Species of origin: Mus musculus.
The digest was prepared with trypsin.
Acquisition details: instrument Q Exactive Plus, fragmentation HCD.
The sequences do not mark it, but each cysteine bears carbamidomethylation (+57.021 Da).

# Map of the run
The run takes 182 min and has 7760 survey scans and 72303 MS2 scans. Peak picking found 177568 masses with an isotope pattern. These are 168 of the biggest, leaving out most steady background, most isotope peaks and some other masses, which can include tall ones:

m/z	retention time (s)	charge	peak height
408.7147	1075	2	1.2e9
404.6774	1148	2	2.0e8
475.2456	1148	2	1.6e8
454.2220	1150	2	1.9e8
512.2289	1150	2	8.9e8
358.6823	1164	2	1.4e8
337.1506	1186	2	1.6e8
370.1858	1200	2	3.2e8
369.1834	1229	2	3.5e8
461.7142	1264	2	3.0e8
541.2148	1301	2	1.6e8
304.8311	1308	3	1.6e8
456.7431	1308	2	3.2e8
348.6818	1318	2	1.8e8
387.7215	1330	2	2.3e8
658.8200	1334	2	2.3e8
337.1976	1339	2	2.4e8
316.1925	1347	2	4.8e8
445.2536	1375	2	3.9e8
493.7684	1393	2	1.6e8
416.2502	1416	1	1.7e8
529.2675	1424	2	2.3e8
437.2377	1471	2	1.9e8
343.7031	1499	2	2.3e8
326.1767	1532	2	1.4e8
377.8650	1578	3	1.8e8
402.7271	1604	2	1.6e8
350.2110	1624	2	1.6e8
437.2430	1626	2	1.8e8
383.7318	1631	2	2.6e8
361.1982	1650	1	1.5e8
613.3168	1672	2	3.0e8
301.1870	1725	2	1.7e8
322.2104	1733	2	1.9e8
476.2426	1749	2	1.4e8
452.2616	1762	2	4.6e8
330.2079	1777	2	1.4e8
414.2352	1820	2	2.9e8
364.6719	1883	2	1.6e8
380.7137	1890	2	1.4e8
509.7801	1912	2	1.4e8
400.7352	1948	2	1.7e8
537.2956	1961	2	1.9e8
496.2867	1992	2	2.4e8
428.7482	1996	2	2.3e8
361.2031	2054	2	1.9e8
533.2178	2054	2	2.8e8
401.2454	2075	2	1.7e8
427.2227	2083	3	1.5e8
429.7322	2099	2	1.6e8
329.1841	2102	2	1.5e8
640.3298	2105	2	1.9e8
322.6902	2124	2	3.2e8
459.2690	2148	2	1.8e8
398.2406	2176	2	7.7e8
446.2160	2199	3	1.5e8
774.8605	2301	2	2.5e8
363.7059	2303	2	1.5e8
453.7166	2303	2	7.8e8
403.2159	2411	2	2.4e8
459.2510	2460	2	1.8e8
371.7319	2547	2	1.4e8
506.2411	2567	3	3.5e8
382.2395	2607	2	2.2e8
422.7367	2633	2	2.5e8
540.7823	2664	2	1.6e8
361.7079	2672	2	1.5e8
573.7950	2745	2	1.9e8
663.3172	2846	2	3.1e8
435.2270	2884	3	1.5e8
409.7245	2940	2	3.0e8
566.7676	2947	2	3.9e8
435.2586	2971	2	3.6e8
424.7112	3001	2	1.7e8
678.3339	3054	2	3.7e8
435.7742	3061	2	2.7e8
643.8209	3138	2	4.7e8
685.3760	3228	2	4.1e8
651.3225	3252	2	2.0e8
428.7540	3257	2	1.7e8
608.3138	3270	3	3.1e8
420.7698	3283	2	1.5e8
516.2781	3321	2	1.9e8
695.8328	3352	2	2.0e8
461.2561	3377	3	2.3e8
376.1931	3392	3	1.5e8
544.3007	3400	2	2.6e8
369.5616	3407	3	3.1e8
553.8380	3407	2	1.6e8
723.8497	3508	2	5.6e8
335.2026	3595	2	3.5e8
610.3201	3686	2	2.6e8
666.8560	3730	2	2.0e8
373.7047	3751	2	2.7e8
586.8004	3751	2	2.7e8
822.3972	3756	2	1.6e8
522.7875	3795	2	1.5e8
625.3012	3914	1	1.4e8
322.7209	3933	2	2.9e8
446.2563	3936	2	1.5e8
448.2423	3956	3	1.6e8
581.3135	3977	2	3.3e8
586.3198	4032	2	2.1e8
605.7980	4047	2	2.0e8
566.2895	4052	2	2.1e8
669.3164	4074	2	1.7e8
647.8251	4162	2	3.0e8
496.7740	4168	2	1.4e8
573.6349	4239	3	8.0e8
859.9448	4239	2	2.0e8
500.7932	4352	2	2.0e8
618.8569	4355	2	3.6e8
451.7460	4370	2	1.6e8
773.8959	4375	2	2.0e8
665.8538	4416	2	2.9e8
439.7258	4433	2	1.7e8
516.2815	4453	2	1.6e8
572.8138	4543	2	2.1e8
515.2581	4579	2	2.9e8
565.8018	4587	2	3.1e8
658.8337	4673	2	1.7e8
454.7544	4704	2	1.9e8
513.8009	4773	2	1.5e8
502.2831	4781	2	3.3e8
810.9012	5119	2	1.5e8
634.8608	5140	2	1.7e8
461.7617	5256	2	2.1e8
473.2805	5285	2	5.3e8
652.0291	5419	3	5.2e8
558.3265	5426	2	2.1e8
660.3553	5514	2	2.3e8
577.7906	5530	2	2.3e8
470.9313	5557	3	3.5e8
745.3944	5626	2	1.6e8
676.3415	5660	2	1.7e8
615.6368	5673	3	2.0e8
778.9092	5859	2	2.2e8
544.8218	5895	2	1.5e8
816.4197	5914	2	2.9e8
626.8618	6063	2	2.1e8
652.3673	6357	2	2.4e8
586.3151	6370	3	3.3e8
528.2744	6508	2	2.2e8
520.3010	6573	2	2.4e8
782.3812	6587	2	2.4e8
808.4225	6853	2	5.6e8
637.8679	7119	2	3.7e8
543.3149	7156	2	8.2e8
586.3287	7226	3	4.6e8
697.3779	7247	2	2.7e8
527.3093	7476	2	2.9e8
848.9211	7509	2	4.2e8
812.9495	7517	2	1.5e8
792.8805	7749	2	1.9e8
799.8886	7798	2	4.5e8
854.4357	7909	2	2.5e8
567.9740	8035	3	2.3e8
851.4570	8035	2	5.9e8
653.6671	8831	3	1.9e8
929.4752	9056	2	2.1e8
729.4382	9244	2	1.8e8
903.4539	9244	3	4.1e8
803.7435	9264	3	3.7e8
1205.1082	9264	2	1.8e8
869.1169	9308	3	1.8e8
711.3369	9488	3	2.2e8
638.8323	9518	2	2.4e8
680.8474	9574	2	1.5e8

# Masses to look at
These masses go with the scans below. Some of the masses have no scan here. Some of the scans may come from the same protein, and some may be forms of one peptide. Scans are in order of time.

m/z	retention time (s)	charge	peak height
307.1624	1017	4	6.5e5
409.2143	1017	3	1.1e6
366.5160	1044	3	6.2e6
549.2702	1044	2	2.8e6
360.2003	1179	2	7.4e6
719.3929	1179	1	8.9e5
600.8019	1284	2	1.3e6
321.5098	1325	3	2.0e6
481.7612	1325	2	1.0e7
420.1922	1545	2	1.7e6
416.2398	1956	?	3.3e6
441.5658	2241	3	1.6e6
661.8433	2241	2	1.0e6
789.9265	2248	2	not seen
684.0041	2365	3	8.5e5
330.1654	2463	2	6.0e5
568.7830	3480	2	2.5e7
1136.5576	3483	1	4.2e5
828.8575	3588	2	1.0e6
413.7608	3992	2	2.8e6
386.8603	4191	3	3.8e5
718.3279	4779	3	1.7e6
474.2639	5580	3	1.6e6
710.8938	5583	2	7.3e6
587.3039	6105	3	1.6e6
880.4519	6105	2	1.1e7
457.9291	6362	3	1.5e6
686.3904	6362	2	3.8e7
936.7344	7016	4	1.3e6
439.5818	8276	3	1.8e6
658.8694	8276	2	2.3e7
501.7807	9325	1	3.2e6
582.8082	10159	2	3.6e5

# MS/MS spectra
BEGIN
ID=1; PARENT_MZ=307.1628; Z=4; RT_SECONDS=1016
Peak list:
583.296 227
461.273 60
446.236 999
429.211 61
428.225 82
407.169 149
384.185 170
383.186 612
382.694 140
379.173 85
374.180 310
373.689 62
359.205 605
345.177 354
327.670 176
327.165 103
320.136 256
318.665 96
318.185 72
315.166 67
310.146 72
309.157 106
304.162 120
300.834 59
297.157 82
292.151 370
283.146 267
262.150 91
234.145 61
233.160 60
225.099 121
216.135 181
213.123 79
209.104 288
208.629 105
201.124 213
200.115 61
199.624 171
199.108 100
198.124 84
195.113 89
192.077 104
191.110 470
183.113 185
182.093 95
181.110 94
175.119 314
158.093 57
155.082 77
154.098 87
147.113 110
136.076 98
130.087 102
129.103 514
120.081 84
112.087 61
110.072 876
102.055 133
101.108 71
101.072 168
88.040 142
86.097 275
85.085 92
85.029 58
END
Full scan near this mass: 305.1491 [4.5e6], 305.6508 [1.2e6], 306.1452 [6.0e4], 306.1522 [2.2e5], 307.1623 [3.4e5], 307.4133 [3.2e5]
Assignments:
| m/z | ion |
|---|---|
| 101.07 | immonium Q |
| 101.11 | a1 |
| 102.06 | immonium E |
| 110.07 | immonium H |
| 112.09 | immonium R-NH3 |
| 158.09 | y1-NH3 |
| 175.12 | y1 |
| 181.11 | int(AH-CO) |
| 198.12 | b2-H2O |
| 199.11 | b2-NH3 |
| 209.10 | int(AH) |
| 216.14 | b2 |
| 225.10 | int(HS) |
| 262.15 | y2 |
| 283.15 | y5-H2O^2 |
| 292.15 | y5^2 |
| 318.67 | y6-H2O^2 |
| 327.17 | b3-H2O |
| 327.67 | y6^2 |
| 345.18 | b3 |
| 359.21 | y3 |
| 382.69 | y7-H2O^2 |
| 383.19 | y7-NH3^2 |
| 428.23 | y4-H2O |
| 429.21 | y4-NH3 |
| 446.24 | y4 |
| 583.30 | y5 |
First choice: KSEVQAHSPSR
How sure: 0.99
Runners-up: -
From: Microtubule-associated protein 2 (Map2, P20357)

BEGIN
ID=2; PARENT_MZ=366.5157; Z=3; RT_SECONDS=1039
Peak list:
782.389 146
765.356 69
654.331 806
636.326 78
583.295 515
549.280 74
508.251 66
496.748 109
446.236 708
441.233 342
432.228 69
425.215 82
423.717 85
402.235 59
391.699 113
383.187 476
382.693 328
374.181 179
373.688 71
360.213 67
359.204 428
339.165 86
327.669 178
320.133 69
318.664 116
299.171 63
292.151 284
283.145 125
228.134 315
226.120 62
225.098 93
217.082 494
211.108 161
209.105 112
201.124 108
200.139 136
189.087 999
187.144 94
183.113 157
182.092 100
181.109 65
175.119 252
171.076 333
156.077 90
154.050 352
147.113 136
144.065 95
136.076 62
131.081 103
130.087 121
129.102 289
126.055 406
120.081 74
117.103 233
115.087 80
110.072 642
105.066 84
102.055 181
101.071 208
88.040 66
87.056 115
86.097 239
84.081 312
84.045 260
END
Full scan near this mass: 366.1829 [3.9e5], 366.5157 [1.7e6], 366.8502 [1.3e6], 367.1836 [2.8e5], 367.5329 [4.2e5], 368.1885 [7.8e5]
Compared with scan 1, the neutral mass is about 128.10 Da lighter. Recurring here: that scan's y1, y3, y4, y5, y5^2 and y6^2. Shifted by that mass: that scan's b3 to 217.08 (b2 here).
Assignments:
| m/z | ion |
|---|---|
| 84.05 | immonium E-H2O |
| 101.07 | immonium Q |
| 102.06 | immonium E |
| 110.07 | immonium H |
| 175.12 | y1 |
| 181.11 | int(AH-CO) |
| 189.09 | a2 |
| 200.14 | int(VQ-CO) |
| 209.11 | int(AH) |
| 217.08 | b2 |
| 225.10 | int(HS) |
| 228.13 | int(VQ) |
| 283.15 | y5-H2O^2 |
| 292.15 | y5^2 |
| 299.17 | int(VQA) |
| 318.66 | y6-H2O^2 |
| 327.67 | y6^2 |
| 359.20 | y3 |
| 382.69 | y7-H2O^2 |
| 383.19 | y7-NH3^2 |
| 391.70 | y7^2 |
| 432.23 | y8-H2O^2 |
| 441.23 | y8^2 |
| 446.24 | y4 |
| 496.75 | y9-H2O^2 |
| 583.30 | y5 |
| 636.33 | y6-H2O |
| 654.33 | y6 |
| 782.39 | y7 |
First choice: SEVQAHSPSR
How sure: 0.99
Runners-up: -
From: Microtubule-associated protein 2 (Map2, P20357)

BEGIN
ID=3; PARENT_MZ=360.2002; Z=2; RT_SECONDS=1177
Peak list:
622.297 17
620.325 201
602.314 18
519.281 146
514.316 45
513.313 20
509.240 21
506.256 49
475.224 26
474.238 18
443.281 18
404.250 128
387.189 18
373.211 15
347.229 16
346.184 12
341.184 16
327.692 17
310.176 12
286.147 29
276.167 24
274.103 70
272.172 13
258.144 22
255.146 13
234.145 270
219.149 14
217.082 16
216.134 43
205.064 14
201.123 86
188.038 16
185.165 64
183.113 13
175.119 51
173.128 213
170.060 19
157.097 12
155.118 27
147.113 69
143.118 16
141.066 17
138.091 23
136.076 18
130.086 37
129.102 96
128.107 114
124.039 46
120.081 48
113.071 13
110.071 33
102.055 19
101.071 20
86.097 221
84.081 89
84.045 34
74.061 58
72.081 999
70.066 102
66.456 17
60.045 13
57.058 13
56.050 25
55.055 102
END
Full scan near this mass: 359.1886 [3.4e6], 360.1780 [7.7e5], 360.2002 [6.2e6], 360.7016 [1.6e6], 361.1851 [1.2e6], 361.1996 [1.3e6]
Assignments:
| m/z | ion |
|---|---|
| 60.05 | immonium S |
| 72.08 | immonium V |
| 74.06 | immonium T |
| 84.08 | immonium K-NH3 |
| 86.10 | immonium L/I |
| 129.10 | y1-H2O |
| 130.09 | y1-NH3 |
| 147.11 | y1 |
| 173.13 | a2 |
| 183.11 | b2-H2O |
| 201.12 | b2 |
| 216.13 | y2-H2O |
| 217.08 | int(TD) |
| 234.15 | y2 |
| 258.14 | int(GIS) |
| 274.10 | int(TDG) |
| 347.23 | y3 |
| 387.19 | int(TDGI) |
| 404.25 | y4 |
| 519.28 | y5 |
| 602.31 | y6-H2O |
| 620.33 | y6 |
First choice: VTDGISK
How sure: 0.99
Runners-up: -
From: Microtubule-associated protein 2 (Map2, P20357)

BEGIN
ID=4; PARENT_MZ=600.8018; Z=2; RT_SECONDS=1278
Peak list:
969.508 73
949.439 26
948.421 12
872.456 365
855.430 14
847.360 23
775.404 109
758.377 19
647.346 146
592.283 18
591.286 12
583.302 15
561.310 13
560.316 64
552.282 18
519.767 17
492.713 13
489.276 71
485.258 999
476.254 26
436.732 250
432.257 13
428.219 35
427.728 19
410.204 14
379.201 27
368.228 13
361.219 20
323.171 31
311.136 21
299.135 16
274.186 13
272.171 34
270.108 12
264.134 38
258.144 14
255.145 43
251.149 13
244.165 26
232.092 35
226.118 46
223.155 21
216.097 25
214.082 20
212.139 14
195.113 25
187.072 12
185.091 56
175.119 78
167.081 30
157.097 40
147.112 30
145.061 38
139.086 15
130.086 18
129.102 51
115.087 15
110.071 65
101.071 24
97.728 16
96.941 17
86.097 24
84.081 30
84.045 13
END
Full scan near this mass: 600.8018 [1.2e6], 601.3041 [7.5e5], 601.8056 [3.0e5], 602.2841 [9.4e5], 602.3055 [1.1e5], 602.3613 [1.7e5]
Assignments:
| m/z | ion |
|---|---|
| 84.05 | immonium Q-NH3 |
| 101.07 | immonium Q |
| 145.06 | b2 |
| 157.10 | int(SP-CO) |
| 167.08 | int(SP-H2O) |
| 175.12 | y1 |
| 185.09 | int(SP) |
| 195.11 | int(PP) |
| 214.08 | b3-H2O |
| 216.10 | int(QS) |
| 226.12 | int(PQ) |
| 232.09 | b3 |
| 258.14 | int(ASV) |
| 274.19 | y2 |
| 311.14 | b4-H2O |
| 323.17 | int(PPQ) |
| 361.22 | y3 |
| 379.20 | y8-H2O^2 |
| 410.20 | int(SPPQ) |
| 427.73 | y9-H2O^2 |
| 428.22 | y9-NH3^2 |
| 432.26 | y4 |
| 436.73 | y9^2 |
| 476.25 | y10-H2O^2 |
| 485.26 | y10^2 |
| 489.28 | y5 |
| 519.77 | y11-H2O^2 |
| 560.32 | y6 |
| 592.28 | parent-NH3^2 |
| 647.35 | y7 |
| 758.38 | y8-NH3 |
| 775.40 | y8 |
| 855.43 | y9-NH3 |
| 872.46 | y9 |
| 969.51 | y10 |
First choice: SGSPPQSAGASVR
How sure: 0.99
Runners-up: -
From: Neogenin (Neo1, P97798)

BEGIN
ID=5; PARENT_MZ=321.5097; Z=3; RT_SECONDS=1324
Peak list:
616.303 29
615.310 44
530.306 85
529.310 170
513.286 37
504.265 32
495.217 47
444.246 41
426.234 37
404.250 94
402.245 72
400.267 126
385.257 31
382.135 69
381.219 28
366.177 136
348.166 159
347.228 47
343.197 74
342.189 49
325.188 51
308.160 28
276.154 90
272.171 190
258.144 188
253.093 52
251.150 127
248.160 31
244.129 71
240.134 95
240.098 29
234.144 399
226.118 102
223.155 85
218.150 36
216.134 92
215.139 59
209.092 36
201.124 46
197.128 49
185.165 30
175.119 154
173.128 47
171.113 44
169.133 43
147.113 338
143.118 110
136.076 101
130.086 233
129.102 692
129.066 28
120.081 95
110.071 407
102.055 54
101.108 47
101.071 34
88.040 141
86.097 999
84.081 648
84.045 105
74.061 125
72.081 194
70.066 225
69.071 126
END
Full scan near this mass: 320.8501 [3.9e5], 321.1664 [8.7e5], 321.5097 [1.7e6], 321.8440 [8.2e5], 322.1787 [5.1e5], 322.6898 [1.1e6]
Relative to scan 3, the neutral mass is about 243.12 Da heavier. Recurring here: scan 3's y1, y2, y3 and y4. Moved by the same mass: that scan's b2 to 444.25 (b4 here).
Assignments:
| m/z | ion |
|---|---|
| 72.08 | immonium V |
| 74.06 | y1^2 |
| 84.08 | immonium K-NH3 |
| 86.10 | immonium L/I |
| 88.04 | a1 |
| 101.11 | immonium K |
| 129.10 | y1-H2O |
| 130.09 | y1-NH3 |
| 147.11 | y1 |
| 216.13 | a2 |
| 226.12 | b2-H2O |
| 234.14 | y2 |
| 240.13 | int(GIS-H2O) |
| 244.13 | b2 |
| 258.14 | int(GIS) |
| 325.19 | b3-H2O |
| 343.20 | b3 |
| 347.23 | y3 |
| 404.25 | y4 |
| 426.23 | b4-H2O |
| 444.25 | b4 |
First choice: DKVTDGISK
How sure: 0.99
Runners-up: -
From: Microtubule-associated protein 2 (Map2, P20357)

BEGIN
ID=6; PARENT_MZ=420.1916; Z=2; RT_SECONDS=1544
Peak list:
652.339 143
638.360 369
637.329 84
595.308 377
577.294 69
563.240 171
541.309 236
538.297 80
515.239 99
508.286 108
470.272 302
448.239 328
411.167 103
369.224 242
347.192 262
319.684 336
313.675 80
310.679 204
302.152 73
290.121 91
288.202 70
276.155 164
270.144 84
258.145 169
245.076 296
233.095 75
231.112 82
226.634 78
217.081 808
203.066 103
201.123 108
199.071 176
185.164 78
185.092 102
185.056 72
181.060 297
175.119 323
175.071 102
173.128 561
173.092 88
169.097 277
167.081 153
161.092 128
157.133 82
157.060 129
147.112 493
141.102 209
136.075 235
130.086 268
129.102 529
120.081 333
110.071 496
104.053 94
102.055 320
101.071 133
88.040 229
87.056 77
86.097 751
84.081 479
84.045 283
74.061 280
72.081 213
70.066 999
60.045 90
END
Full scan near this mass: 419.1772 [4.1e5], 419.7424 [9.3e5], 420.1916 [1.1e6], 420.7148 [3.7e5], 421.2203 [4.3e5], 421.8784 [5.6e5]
Assignments:
| m/z | ion |
|---|---|
| 74.06 | immonium T |
| 84.05 | immonium E-H2O |
| 84.08 | immonium K-NH3 |
| 88.04 | a1 |
| 102.06 | immonium E |
| 120.08 | immonium F |
| 129.10 | y1-H2O |
| 130.09 | y1-NH3 |
| 147.11 | y1 |
| 217.08 | a2 |
| 245.08 | b2 |
| 258.15 | y2-H2O |
| 276.16 | y2 |
| 347.19 | y3 |
| 448.24 | y4 |
| 577.29 | y5-H2O |
| 595.31 | y5 |
First choice: DEFTAEK
How sure: 0.99
Runners-up: -
From: Microtubule-associated protein 2 (Map2, P20357)
Further peaks fit a co-eluting peptide: TVPATPPR (2+), giving y1 175.12, b2 201.12, y3 369.22, y4 470.27, y5 541.31, y6 638.36

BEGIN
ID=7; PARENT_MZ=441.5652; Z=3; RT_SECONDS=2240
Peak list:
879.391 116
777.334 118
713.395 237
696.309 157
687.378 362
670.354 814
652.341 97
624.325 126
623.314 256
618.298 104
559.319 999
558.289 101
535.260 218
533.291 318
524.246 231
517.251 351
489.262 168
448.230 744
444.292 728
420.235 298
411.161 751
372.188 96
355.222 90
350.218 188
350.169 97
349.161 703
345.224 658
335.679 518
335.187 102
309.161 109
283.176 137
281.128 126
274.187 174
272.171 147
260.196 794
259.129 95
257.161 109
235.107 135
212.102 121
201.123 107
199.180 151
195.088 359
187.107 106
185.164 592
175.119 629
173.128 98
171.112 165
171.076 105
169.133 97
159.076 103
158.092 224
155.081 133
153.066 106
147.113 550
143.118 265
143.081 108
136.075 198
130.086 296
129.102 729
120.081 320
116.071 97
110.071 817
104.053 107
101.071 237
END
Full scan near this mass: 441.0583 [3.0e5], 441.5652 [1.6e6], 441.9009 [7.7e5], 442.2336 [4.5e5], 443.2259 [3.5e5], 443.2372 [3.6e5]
Assignments:
| m/z | ion |
|---|---|
| 101.07 | immonium Q |
| 110.07 | immonium H |
| 143.12 | int(VA-CO) |
| 155.08 | int(GP) |
| 158.09 | y1-NH3 |
| 171.11 | int(VA) |
| 175.12 | y1 |
| 187.11 | int(VS) |
| 195.09 | b2 |
| 212.10 | int(GPG) |
| 257.16 | y2-NH3 |
| 259.13 | b6-H2O^2 |
| 274.19 | y2 |
| 335.19 | y6-H2O^2 |
| 335.68 | y6-NH3^2 |
| 345.22 | y3 |
| 349.16 | b4 |
| 420.24 | a5 |
| 444.29 | y4 |
| 448.23 | b5 |
| 517.25 | b6-H2O |
| 535.26 | b6 |
| 559.32 | y5 |
| 618.30 | b7-H2O |
| 670.35 | y6-NH3 |
| 687.38 | y6 |
| 879.39 | b9 |
First choice: HGPGVSTQDVAVR
How sure: 0.99
Runners-up: -
From: Neogenin (Neo1, P97798)

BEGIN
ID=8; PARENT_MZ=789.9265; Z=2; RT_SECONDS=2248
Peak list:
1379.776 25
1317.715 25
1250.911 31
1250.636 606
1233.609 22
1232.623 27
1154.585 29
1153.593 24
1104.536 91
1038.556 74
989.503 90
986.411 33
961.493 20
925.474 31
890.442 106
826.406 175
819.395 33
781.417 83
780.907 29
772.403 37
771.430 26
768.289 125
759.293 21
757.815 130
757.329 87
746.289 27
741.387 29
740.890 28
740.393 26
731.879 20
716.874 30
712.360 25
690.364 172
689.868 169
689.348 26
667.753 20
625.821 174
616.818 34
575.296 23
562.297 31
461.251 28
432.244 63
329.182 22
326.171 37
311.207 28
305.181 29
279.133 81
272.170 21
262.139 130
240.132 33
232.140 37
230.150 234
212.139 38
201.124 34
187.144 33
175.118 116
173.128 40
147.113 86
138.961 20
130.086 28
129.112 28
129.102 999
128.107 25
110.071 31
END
Assignments:
| m/z | ion |
|---|---|
| 110.07 | immonium H |
| 129.10 | y1-H2O |
| 130.09 | y1-NH3 |
| 147.11 | y1 |
| 173.13 | a2 |
| 201.12 | b2 |
| 212.14 | int(TK-H2O) |
| 230.15 | int(TK) |
| 262.14 | y2 |
| 311.21 | b3-H2O |
| 326.17 | int(PDL) |
| 432.24 | y4 |
| 562.30 | int(PDLVH) |
| 616.82 | y11-H2O^2 |
| 625.82 | y11^2 |
| 689.35 | y6 |
| 689.87 | y12^2 |
| 690.36 | y12^2 M+1 |
| 716.87 | b13^2 |
| 731.88 | y13-NH3^2 |
| 740.39 | y13^2 |
| 740.89 | y13^2 M+1 |
| 741.39 | y13^2 M+2 |
| 781.42 | parent-NH3^2 |
| 826.41 | y7 |
| 925.47 | y8 |
| 1038.56 | y9 |
| 1153.59 | y10 |
| 1232.62 | y11-H2O |
| 1233.61 | y11-NH3 |
| 1250.64 | y11 |
| 1317.72 | b12 |
First choice: VTKPDLVHQEAVDK
How sure: 0.99
Runners-up: -
From: Microtubule-associated protein 2 (Map2, P20357)

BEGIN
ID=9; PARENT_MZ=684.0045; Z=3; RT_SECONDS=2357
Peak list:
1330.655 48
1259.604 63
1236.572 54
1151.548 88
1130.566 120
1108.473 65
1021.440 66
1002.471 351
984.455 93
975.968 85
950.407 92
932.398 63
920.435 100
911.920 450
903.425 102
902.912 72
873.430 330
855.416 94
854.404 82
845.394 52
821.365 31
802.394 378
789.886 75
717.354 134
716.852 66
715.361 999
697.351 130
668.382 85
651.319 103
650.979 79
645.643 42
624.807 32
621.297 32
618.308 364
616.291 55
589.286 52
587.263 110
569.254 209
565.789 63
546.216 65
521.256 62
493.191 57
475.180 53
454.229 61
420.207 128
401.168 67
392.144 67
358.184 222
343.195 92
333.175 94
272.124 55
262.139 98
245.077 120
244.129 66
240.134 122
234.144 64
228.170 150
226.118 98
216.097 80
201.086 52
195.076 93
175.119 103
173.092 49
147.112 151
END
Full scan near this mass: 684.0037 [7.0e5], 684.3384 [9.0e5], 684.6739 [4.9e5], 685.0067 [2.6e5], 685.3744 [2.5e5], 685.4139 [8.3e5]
Assignments:
| m/z | ion |
|---|---|
| 147.11 | y1 |
| 173.09 | int(TA) |
| 201.09 | int(AE) |
| 228.17 | b2 |
| 244.13 | y2-H2O |
| 245.08 | int(DE) |
| 262.14 | y2 |
| 333.18 | y3 |
| 343.20 | b3 |
| 358.18 | y7^2 |
| 392.14 | int(DEF) |
| 420.21 | y4 |
| 454.23 | b4-H2O |
| 493.19 | int(DEFT) |
| 521.26 | y5 |
| 565.79 | y11^2 |
| 569.25 | int(PPTSAD) |
| 589.29 | b10^2 |
| 616.29 | b11-NH3^2 |
| 618.31 | y6 |
| 621.30 | y12-H2O^2 |
| 624.81 | b11^2 |
| 650.98 | y18^3 |
| 651.32 | y18^3 M+1 |
| 697.35 | y7-H2O |
| 715.36 | y7 |
| 716.85 | b13^2 |
| 789.89 | y15^2 |
| 802.39 | y8 |
| 845.39 | y16-H2O^2 |
| 854.40 | y16^2 |
| 855.42 | y9-H2O |
| 873.43 | y9 |
| 902.91 | y17-H2O^2 |
| 911.92 | y17^2 |
| 920.44 | b8 |
| 975.97 | y18^2 |
| 984.46 | y10-H2O |
| 1002.47 | y10 |
| 1130.57 | y11 |
| 1259.60 | y12 |
| 1330.66 | y13 |
First choice: VKDEFTAEKEASPPTSADK
How sure: 0.99
Runners-up: -
From: Microtubule-associated protein 2 (Map2, P20357)

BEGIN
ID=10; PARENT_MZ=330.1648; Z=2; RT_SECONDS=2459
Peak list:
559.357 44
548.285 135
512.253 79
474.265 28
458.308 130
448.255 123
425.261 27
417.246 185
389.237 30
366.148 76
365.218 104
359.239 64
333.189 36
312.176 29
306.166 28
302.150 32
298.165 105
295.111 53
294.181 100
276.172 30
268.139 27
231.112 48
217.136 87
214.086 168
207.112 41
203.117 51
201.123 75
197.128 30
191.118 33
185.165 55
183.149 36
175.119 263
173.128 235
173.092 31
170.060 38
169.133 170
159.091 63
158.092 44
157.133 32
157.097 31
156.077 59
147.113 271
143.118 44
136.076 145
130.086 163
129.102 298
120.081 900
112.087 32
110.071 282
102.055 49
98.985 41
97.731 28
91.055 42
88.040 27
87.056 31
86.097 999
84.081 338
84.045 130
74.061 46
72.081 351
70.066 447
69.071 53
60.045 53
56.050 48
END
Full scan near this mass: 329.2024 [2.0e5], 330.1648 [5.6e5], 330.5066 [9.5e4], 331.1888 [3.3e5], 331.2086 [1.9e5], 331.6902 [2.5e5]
Assignments: no ion series assigned
First choice: unidentified

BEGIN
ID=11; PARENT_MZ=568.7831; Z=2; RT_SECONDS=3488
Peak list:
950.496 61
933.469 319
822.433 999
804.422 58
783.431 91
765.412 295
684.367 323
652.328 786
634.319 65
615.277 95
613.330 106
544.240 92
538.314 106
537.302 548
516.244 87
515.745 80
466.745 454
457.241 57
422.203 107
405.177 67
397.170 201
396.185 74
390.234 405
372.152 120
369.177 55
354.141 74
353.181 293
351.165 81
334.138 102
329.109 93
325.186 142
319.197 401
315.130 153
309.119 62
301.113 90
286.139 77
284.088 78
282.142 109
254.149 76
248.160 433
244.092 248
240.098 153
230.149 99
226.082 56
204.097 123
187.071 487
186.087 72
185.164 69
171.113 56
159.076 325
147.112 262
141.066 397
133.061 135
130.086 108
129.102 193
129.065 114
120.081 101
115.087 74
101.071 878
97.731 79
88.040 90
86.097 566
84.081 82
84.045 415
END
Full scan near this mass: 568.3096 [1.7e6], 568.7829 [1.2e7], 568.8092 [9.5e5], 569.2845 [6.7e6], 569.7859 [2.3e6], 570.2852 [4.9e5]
Assignments:
| m/z | ion |
|---|---|
| 84.05 | immonium Q-NH3 |
| 84.08 | immonium K-NH3 |
| 86.10 | immonium L/I |
| 88.04 | immonium D |
| 101.07 | immonium Q |
| 120.08 | immonium F |
| 129.10 | y1-H2O |
| 130.09 | y1-NH3 |
| 147.11 | y1 |
| 159.08 | a2 |
| 171.11 | int(GL) |
| 186.09 | int(QG) |
| 187.07 | b2 |
| 230.15 | y2-H2O |
| 244.09 | int(DQ) |
| 248.16 | y2 |
| 286.14 | int(GLD) |
| 301.11 | int(DQG) |
| 315.13 | b3 |
| 319.20 | y3 |
| 334.14 | int(DFA) |
| 354.14 | b4-H2O |
| 372.15 | b4 |
| 390.23 | y4 |
| 405.18 | int(DFAA) |
| 466.75 | y9-H2O^2 |
| 537.30 | y5 |
| 634.32 | y6-H2O |
| 652.33 | y6 |
| 765.41 | y7 |
| 804.42 | y8-H2O |
| 822.43 | y8 |
| 933.47 | y9-NH3 |
| 950.50 | y9 |
First choice: ADQGLDFAATK
How sure: 0.99
Runners-up: -
From: Microtubule-associated protein 2 (Map2, P20357)

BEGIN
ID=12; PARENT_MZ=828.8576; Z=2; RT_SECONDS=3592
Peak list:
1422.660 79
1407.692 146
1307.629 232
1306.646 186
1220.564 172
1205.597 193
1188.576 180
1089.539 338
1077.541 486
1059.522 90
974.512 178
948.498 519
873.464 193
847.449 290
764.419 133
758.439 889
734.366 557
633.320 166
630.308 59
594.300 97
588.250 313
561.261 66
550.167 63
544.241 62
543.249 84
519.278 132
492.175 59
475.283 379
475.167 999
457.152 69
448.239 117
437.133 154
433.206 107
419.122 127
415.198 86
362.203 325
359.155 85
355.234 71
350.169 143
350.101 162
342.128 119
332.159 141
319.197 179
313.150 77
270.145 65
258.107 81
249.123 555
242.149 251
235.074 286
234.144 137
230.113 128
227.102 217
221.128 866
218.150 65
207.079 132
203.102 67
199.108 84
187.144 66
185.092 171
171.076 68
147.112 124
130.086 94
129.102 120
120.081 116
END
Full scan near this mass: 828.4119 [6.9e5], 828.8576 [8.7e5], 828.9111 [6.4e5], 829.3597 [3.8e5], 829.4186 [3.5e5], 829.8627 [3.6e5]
Assignments:
| m/z | ion |
|---|---|
| 129.10 | y1-H2O |
| 130.09 | y1-NH3 |
| 147.11 | y1 |
| 171.08 | b2-CH4SO |
| 207.08 | a2 |
| 234.14 | y2 |
| 235.07 | b2 |
| 242.15 | int(LGA) |
| 350.10 | b3 |
| 362.20 | y4 |
| 419.12 | b4-H2O |
| 437.13 | b4 |
| 475.28 | y5 |
| 550.17 | b5-H2O |
| 758.44 | y8 |
| 873.46 | y9 |
| 974.51 | y10 |
| 1089.54 | y11 |
First choice: M(+15.99)SDSMDTDPSVLGASK
How sure: 0.99
Runners-up: -
From: Ras-related protein Rab-3B (Rab3b, Q9CZT8)
Further peaks fit a co-eluting peptide: TFTTQETITNAETAK (2+), giving y2 218.15, b2 249.12, y3 319.20, b3 350.17, y4 448.24, y5 519.28, y6 633.32, y7 734.37, y8 847.45, y9 948.50, y10 1077.54, y11 1205.60, y12 1306.65, y13 1407.69

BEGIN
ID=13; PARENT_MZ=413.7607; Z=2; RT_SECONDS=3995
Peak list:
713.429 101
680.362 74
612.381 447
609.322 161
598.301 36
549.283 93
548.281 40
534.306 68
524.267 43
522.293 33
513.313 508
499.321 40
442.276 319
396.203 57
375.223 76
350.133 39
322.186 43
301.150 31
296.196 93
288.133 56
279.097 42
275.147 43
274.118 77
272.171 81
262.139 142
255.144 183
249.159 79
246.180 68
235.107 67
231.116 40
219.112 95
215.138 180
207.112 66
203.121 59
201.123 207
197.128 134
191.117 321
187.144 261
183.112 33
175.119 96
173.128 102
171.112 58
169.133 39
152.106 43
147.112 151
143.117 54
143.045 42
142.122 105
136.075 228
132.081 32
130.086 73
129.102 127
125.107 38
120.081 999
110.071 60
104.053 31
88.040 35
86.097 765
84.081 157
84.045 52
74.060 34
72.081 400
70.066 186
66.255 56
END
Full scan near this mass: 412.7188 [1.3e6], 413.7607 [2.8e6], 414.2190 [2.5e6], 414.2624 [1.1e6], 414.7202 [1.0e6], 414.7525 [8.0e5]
Assignments:
| m/z | ion |
|---|---|
| 70.07 | immonium P |
| 72.08 | immonium V |
| 74.06 | immonium T |
| 86.10 | immonium L/I |
| 143.12 | int(VA-CO) |
| 171.11 | int(VA) |
| 173.13 | int(TV-CO) |
| 175.12 | y1 |
| 183.11 | int(TV-H2O) |
| 187.14 | a2 |
| 197.13 | b2-H2O |
| 201.12 | int(TV) |
| 215.14 | b2 |
| 255.14 | y2-NH3 |
| 272.17 | y2 |
| 296.20 | b3-H2O |
| 442.28 | y4 |
| 513.31 | y5 |
| 612.38 | y6 |
| 713.43 | y7 |
First choice: LTVAGLPR
How sure: 0.99
Runners-up: -
From: Neogenin (Neo1, P97798)

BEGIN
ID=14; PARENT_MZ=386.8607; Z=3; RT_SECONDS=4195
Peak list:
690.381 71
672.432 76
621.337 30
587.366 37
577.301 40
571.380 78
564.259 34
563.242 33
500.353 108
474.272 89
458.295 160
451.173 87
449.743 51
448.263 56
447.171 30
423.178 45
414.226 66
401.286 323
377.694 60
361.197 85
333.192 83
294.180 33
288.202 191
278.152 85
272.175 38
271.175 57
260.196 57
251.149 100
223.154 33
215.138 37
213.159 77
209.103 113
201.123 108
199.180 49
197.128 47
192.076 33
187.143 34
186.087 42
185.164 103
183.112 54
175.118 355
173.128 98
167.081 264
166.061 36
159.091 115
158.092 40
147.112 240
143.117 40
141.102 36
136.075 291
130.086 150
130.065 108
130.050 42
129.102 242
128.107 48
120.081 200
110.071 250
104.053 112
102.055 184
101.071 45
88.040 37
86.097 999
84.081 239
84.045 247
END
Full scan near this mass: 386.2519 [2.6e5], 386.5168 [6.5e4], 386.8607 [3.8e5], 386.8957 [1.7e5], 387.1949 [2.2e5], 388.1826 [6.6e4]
Assignments:
| m/z | ion |
|---|---|
| 84.05 | immonium E-H2O |
| 84.08 | immonium K-NH3 |
| 86.10 | immonium L/I |
| 102.06 | a1 |
| 104.05 | immonium M |
| 110.07 | immonium H |
| 129.10 | y1-H2O |
| 130.09 | y1-NH3 |
| 147.11 | y1 |
| 278.15 | y2 |
| 414.23 | y7^2 |
| 448.26 | y4 |
| 449.74 | y8^2 |
| 451.17 | b4-H2O |
| 564.26 | b5-H2O |
| 577.30 | y5 |
| 690.38 | y6 |
First choice: EMAHLEGLMK
How sure: 0.99
Runners-up: -
From: Neogenin (Neo1, P97798)

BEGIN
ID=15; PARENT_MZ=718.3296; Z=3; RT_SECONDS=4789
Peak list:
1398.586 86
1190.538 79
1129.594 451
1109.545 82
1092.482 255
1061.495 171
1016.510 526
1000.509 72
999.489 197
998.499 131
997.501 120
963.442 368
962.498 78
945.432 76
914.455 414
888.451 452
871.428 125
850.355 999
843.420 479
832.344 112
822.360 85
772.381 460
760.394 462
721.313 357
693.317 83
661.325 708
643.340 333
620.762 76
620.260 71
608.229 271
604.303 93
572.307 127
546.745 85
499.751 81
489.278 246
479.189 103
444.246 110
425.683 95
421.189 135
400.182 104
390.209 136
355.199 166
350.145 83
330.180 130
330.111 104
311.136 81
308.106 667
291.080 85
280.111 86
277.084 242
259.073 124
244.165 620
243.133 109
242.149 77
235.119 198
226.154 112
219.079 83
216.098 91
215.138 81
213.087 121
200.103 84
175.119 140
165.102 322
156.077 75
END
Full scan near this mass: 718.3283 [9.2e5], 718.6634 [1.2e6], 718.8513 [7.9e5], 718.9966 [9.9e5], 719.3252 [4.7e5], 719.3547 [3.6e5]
Assignments:
| m/z | ion |
|---|---|
| 200.10 | int(AQ) |
| 215.14 | int(EL-CO) |
| 219.08 | int(M(+15.99)A) |
| 226.15 | y2-H2O |
| 235.12 | b2 |
| 243.13 | int(EL) |
| 244.17 | y2 |
| 259.07 | int(EM(+15.99)-H2O) |
| 277.08 | int(EM(+15.99)) |
| 350.15 | b3 |
| 355.20 | y3-H2O |
| 400.18 | int(AEAQ) |
| 425.68 | b7^2 |
| 444.25 | y4 |
| 479.19 | b4 |
| 546.75 | b9^2 |
| 572.31 | y5 |
| 608.23 | b5 |
| 620.26 | b10^2 |
| 620.76 | b10^2 M+1 |
| 643.34 | y6 |
| 693.32 | a6 |
| 721.31 | b6 |
| 772.38 | y7 |
| 822.36 | a7 |
| 832.34 | b7-H2O |
| 843.42 | y8 |
| 850.36 | b7 |
| 914.46 | y9 |
| 945.43 | b8-H2O |
| 963.44 | b8 |
| 1061.50 | y10 |
| 1092.48 | b9 |
| 1190.54 | y11 |
First choice: PHDEELEIEM(+15.99)AAEAQAEPK
How sure: 0.99
Runners-up: -
From: Microtubule-associated protein 2 (Map2, P20357)

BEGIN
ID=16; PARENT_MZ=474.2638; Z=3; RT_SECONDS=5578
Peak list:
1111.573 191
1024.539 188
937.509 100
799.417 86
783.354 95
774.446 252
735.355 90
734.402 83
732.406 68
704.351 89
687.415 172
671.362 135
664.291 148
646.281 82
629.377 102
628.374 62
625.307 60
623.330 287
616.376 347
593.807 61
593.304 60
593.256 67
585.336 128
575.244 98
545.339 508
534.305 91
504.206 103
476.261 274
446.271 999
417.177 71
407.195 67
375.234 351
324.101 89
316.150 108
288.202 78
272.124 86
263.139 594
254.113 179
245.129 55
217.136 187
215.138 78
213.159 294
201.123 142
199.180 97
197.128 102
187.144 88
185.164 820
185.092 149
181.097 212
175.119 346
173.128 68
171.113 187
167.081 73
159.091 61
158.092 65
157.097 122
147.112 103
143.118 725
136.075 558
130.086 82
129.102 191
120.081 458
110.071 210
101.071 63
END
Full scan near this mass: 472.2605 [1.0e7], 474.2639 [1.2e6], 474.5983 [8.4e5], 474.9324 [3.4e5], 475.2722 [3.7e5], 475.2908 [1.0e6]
Assignments:
| m/z | ion |
|---|---|
| 136.08 | immonium Y |
| 143.12 | int(AV-CO) |
| 157.10 | int(PS-CO) |
| 158.09 | y1-NH3 |
| 167.08 | int(PS-H2O) |
| 171.11 | int(AV) |
| 173.13 | int(SL-CO) |
| 175.12 | y1 |
| 185.09 | int(PS) |
| 185.16 | a2 |
| 197.13 | int(VP) |
| 201.12 | int(SL) |
| 213.16 | b2 |
| 254.11 | int(PSS-H2O) |
| 272.12 | int(PSS) |
| 288.20 | y2 |
| 375.23 | y3 |
| 446.27 | y4 |
| 545.34 | y5 |
| 593.26 | int(PSSYSA) |
| 616.38 | y6 |
| 687.42 | y7 |
| 774.45 | y8 |
| 937.51 | y9 |
| 1024.54 | y10 |
| 1111.57 | y11 |
First choice: LVPSSYSAAVASLR
How sure: 0.99
Runners-up: -
From: Calcium-transporting ATPase (Atp2b4, E9Q828)

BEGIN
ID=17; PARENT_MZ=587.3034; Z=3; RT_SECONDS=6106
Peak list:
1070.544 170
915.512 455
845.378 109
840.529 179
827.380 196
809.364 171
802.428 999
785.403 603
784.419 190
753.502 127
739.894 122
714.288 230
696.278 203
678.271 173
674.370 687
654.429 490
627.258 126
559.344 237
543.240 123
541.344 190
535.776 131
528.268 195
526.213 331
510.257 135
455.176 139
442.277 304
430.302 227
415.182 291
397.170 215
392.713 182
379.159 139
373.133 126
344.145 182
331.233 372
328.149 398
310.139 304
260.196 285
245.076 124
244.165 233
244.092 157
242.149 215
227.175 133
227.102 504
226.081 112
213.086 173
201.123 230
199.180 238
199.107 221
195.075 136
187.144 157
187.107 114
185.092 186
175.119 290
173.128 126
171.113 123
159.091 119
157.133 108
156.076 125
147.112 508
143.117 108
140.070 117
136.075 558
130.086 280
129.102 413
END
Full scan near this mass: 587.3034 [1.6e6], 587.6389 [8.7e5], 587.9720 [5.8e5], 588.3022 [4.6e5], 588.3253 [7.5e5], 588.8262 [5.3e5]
Assignments:
| m/z | ion |
|---|---|
| 129.10 | y1-H2O |
| 130.09 | y1-NH3 |
| 143.12 | int(VA-CO) |
| 147.11 | y1 |
| 171.11 | int(VA) |
| 173.13 | int(SL-CO) |
| 185.09 | int(SP) |
| 199.11 | int(PE-CO) |
| 199.18 | int(LI-CO) |
| 201.12 | int(SL) |
| 213.09 | b2-H2O |
| 227.10 | int(PE) |
| 227.18 | int(LI) |
| 242.15 | int(IQ) |
| 244.09 | int(QD) |
| 245.08 | int(DE) |
| 260.20 | y2 |
| 310.14 | int(PET-H2O) |
| 328.15 | int(PET) |
| 331.23 | y3 |
| 344.15 | int(DEV) |
| 373.13 | int(QDE) |
| 392.71 | y7-H2O^2 |
| 397.17 | b4-H2O |
| 415.18 | b4 |
| 430.30 | y4 |
| 526.21 | b5-H2O |
| 528.27 | int(PETSL) |
| 559.34 | y5 |
| 627.26 | b6-H2O |
| 674.37 | y6 |
| 714.29 | b7-H2O |
| 784.42 | y7-H2O |
| 785.40 | y7-NH3 |
| 802.43 | y7 |
| 827.38 | b8-H2O |
| 915.51 | y8 |
First choice: ETSPETSLIQDEVALK
How sure: 0.99
Runners-up: -
From: Microtubule-associated protein 2 (Map2, P20357)

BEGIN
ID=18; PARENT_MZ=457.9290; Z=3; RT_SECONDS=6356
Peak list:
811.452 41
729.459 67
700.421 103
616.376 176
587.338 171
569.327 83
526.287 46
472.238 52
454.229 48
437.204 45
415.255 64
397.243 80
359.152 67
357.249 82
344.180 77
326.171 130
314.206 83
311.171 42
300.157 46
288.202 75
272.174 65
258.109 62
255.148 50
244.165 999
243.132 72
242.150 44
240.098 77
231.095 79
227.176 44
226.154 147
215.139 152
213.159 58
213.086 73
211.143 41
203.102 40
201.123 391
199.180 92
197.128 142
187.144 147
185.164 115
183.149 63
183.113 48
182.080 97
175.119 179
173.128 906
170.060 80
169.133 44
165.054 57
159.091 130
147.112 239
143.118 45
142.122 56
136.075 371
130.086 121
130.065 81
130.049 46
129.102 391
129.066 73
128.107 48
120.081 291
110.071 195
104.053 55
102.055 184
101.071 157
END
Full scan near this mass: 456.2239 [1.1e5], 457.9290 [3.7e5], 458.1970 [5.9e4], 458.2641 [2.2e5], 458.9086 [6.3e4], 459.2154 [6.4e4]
Assignments:
| m/z | ion |
|---|---|
| 101.07 | immonium Q |
| 102.06 | immonium E |
| 129.10 | y1-H2O |
| 130.09 | y1-NH3 |
| 147.11 | y1 |
| 173.13 | a2 |
| 183.11 | b2-H2O |
| 183.15 | int(IP-CO) |
| 187.14 | int(LT-CO) |
| 197.13 | int(LT-H2O) |
| 199.18 | int(IL-CO) |
| 201.12 | b2 |
| 203.10 | int(TE-CO) |
| 211.14 | int(IP) |
| 213.09 | int(TE-H2O) |
| 215.14 | int(LT) |
| 226.15 | y2-H2O |
| 227.18 | int(IL) |
| 231.10 | int(TE) |
| 240.10 | int(EQ-H2O) |
| 242.15 | int(QL) |
| 243.13 | int(LE) |
| 244.17 | y2 |
| 258.11 | int(EQ) |
| 314.21 | b3 |
| 326.17 | int(LTE-H2O) |
| 344.18 | int(LTE) |
| 357.25 | y3 |
| 359.15 | int(TEQ) |
| 397.24 | b4-H2O |
| 415.26 | b4 |
| 472.24 | int(LTEQ) |
| 526.29 | b5-H2O |
| 569.33 | y5-H2O |
| 587.34 | y5 |
| 700.42 | y6 |
| 811.45 | y7-NH3 |
First choice: SILTEQLETIPK
How sure: 0.99
Runners-up: -
From: Microtubule-associated protein 2 (Map2, P20357)

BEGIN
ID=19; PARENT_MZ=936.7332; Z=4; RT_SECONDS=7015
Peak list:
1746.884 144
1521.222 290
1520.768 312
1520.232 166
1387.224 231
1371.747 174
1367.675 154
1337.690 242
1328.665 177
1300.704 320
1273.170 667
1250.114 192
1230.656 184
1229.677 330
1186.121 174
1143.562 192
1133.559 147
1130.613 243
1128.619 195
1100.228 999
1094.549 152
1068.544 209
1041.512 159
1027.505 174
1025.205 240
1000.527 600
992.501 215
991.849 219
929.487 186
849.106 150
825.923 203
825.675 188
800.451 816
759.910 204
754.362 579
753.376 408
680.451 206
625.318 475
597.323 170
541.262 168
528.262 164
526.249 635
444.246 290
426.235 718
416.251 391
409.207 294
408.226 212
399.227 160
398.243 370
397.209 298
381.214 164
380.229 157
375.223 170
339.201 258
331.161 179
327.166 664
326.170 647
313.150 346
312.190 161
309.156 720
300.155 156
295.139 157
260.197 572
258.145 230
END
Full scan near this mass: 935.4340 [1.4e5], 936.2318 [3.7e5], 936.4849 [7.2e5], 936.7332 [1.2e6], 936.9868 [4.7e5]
Assignments:
| m/z | ion |
|---|---|
| 258.15 | b3 |
| 260.20 | y2 |
| 295.14 | int(PSQ-H2O) |
| 300.16 | int(EVA) |
| 313.15 | int(PSQ) |
| 326.17 | int(VPE) |
| 327.17 | b4-H2O |
| 375.22 | y3 |
| 397.21 | int(PEVA) |
| 416.25 | a5 |
| 426.24 | b5-H2O |
| 444.25 | b5 |
| 526.25 | int(PEVAE) |
| 541.26 | int(PSQLD) |
| 625.32 | int(PEVAEV) |
| 759.91 | y14^2 |
| 800.45 | y7 |
| 849.11 | y24^3 |
| 929.49 | y8 |
| 991.85 | y28^3 |
| 1000.53 | y9 |
| 1068.54 | b11 |
| 1100.23 | y31^3 |
| 1128.62 | y10 |
| 1229.68 | y11 |
| 1273.17 | y24^2 |
| 1300.70 | y12 |
| 1328.67 | y25-H2O^2 |
| 1337.69 | y25^2 |
| 1371.75 | y13 |
| 1387.22 | y26^2 |
| 1520.23 | b30^2 |
First choice: GLSSVPEVAEVEPTTKADQGLDFAATKAEPSQLDIK selected as M+2
How sure: 0.90
Runners-up: -
From: Microtubule-associated protein 2 (Map2, P20357)

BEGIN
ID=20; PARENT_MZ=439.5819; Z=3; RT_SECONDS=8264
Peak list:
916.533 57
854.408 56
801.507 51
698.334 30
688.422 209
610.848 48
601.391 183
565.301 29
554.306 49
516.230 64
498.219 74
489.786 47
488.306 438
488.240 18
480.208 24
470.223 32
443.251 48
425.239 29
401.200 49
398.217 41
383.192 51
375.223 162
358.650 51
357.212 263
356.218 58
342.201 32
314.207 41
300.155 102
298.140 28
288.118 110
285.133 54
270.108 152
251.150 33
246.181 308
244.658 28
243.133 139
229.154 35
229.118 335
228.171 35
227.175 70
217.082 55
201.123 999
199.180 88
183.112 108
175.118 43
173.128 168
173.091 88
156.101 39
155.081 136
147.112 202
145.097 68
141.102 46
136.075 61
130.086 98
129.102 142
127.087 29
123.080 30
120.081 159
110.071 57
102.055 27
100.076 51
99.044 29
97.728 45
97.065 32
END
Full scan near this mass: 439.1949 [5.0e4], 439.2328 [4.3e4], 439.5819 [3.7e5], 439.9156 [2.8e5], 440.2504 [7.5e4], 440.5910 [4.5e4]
Assignments:
| m/z | ion |
|---|---|
| 102.06 | immonium E |
| 129.10 | y1-H2O |
| 130.09 | y1-NH3 |
| 145.10 | int(AT-CO) |
| 147.11 | y1 |
| 155.08 | int(AT-H2O) |
| 173.09 | int(AT) |
| 199.18 | int(LI-CO) |
| 201.12 | a2 |
| 217.08 | int(TD) |
| 227.18 | int(LI) |
| 228.17 | y2-H2O |
| 229.12 | b2 |
| 229.15 | y2-NH3 |
| 243.13 | int(IE) |
| 244.66 | y4^2 |
| 246.18 | y2 |
| 270.11 | int(ATD-H2O) |
| 288.12 | int(ATD) |
| 300.16 | b3 |
| 314.21 | int(LSL) |
| 342.20 | int(IEV) |
| 356.22 | int(LIE) |
| 357.21 | y3-H2O |
| 375.22 | y3 |
| 383.19 | b4-H2O |
| 401.20 | b4 |
| 443.25 | int(SLIE) |
| 488.31 | y4 |
| 498.22 | b5-H2O |
| 516.23 | b5 |
| 601.39 | y5 |
| 688.42 | y6 |
| 698.33 | b7-H2O |
| 801.51 | y7 |
| 916.53 | y8 |
First choice: DLATDLSLIEVK
How sure: 0.99
Runners-up: -
From: Microtubule-associated protein 2 (Map2, P20357)

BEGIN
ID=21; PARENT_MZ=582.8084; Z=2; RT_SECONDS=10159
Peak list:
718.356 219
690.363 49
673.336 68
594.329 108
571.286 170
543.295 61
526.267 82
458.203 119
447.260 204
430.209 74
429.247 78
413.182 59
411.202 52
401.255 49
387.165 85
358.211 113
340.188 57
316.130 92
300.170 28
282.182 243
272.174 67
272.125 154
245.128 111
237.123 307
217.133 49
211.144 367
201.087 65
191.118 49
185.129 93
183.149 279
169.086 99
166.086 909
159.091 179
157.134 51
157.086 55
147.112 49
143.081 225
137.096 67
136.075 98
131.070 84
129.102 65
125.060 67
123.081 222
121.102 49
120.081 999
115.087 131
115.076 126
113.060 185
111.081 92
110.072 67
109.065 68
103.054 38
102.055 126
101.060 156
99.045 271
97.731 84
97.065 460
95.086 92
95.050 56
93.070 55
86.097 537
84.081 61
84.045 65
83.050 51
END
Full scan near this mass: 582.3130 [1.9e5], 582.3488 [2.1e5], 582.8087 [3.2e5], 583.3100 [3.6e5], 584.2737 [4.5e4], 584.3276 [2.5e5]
Assignments:
| m/z | ion |
|---|---|
| 84.05 | immonium E-H2O |
| 86.10 | immonium L/I |
| 102.06 | immonium E |
| 115.09 | a2 |
| 120.08 | immonium F |
| 143.08 | b2 |
| 157.13 | int(LA-CO) |
| 159.09 | immonium W |
| 166.09 | y1 |
| 183.15 | int(PL-CO) |
| 185.13 | int(LA) |
| 201.09 | int(AE) |
| 211.14 | int(PL) |
| 217.13 | int(FP-CO) |
| 237.12 | y2 |
| 245.13 | int(FP) |
| 272.13 | b3 |
| 272.17 | int(WL-CO) |
| 282.18 | int(PLA) |
| 300.17 | int(WL) |
| 316.13 | int(EW) |
| 358.21 | int(LFP) |
| 387.17 | int(AEW) |
| 429.25 | y4-H2O |
| 430.21 | a4 |
| 447.26 | y4 |
| 458.20 | b4 |
| 543.30 | a5 |
| 571.29 | b5 |
| 594.33 | y5 |
| 690.36 | a6 |
| 718.36 | b6 |
First choice: AAEWLFPLAF
How sure: 0.99
Runners-up: -
From: NAD(+) hydrolase SARM1 (Sarm1, Q6PDS3)

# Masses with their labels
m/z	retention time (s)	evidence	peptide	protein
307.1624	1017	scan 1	KSEVQAHSPSR	Map2
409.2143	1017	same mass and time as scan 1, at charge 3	KSEVQAHSPSR	Map2
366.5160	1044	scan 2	SEVQAHSPSR	Map2
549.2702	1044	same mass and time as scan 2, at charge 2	SEVQAHSPSR	Map2
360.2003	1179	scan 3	VTDGISK	Map2
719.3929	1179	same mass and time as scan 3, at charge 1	VTDGISK	Map2
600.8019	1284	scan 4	SGSPPQSAGASVR	Neo1
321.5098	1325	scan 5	DKVTDGISK	Map2
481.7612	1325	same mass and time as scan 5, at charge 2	DKVTDGISK	Map2
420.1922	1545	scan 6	DEFTAEK	Map2
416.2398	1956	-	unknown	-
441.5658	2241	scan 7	HGPGVSTQDVAVR	Neo1
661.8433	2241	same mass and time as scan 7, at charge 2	HGPGVSTQDVAVR	Neo1
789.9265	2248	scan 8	VTKPDLVHQEAVDK	Map2
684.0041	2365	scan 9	VKDEFTAEKEASPPTSADK	Map2
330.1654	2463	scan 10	unknown	-
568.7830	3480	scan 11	ADQGLDFAATK	Map2
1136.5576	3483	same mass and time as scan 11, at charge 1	ADQGLDFAATK	Map2
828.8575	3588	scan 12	M(+15.99)SDSMDTDPSVLGASK	Rab3b
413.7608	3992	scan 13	LTVAGLPR	Neo1
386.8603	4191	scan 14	EMAHLEGLMK	Neo1
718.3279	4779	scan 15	PHDEELEIEM(+15.99)AAEAQAEPK	Map2
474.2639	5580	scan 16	LVPSSYSAAVASLR	Atp2b4
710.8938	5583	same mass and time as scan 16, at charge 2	LVPSSYSAAVASLR	Atp2b4
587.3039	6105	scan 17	ETSPETSLIQDEVALK	Map2
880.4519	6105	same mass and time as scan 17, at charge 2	ETSPETSLIQDEVALK	Map2
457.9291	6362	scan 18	SILTEQLETIPK	Map2
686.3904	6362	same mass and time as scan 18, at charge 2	SILTEQLETIPK	Map2
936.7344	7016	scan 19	GLSSVPEVAEVEPTTKADQGLDFAATKAEPSQLDIK selected as M+2	Map2
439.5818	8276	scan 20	DLATDLSLIEVK	Map2
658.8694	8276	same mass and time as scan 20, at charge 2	DLATDLSLIEVK	Map2
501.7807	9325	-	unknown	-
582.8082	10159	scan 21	AAEWLFPLAF	Sarm1

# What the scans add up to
- Scans 1, 2, 3, 5, 6, 8, 9, 11, 15, 17, 18, 19 and 20: 13 peptides of Microtubule-associated protein 2 (Map2, P20357). These scans cover residues 909-920, 927-945, 1020-1055, 1120-1133, 1159-1174, 1331-1349, 1403-1414, 1478-1488 and 1530-1538 of its 1828 residues.
- Scans 4, 7, 13 and 14: 4 peptides of Neogenin (Neo1, P97798). These scans cover residues 47-59, 157-164, 646-658 and 1475-1484 of its 1492 residues.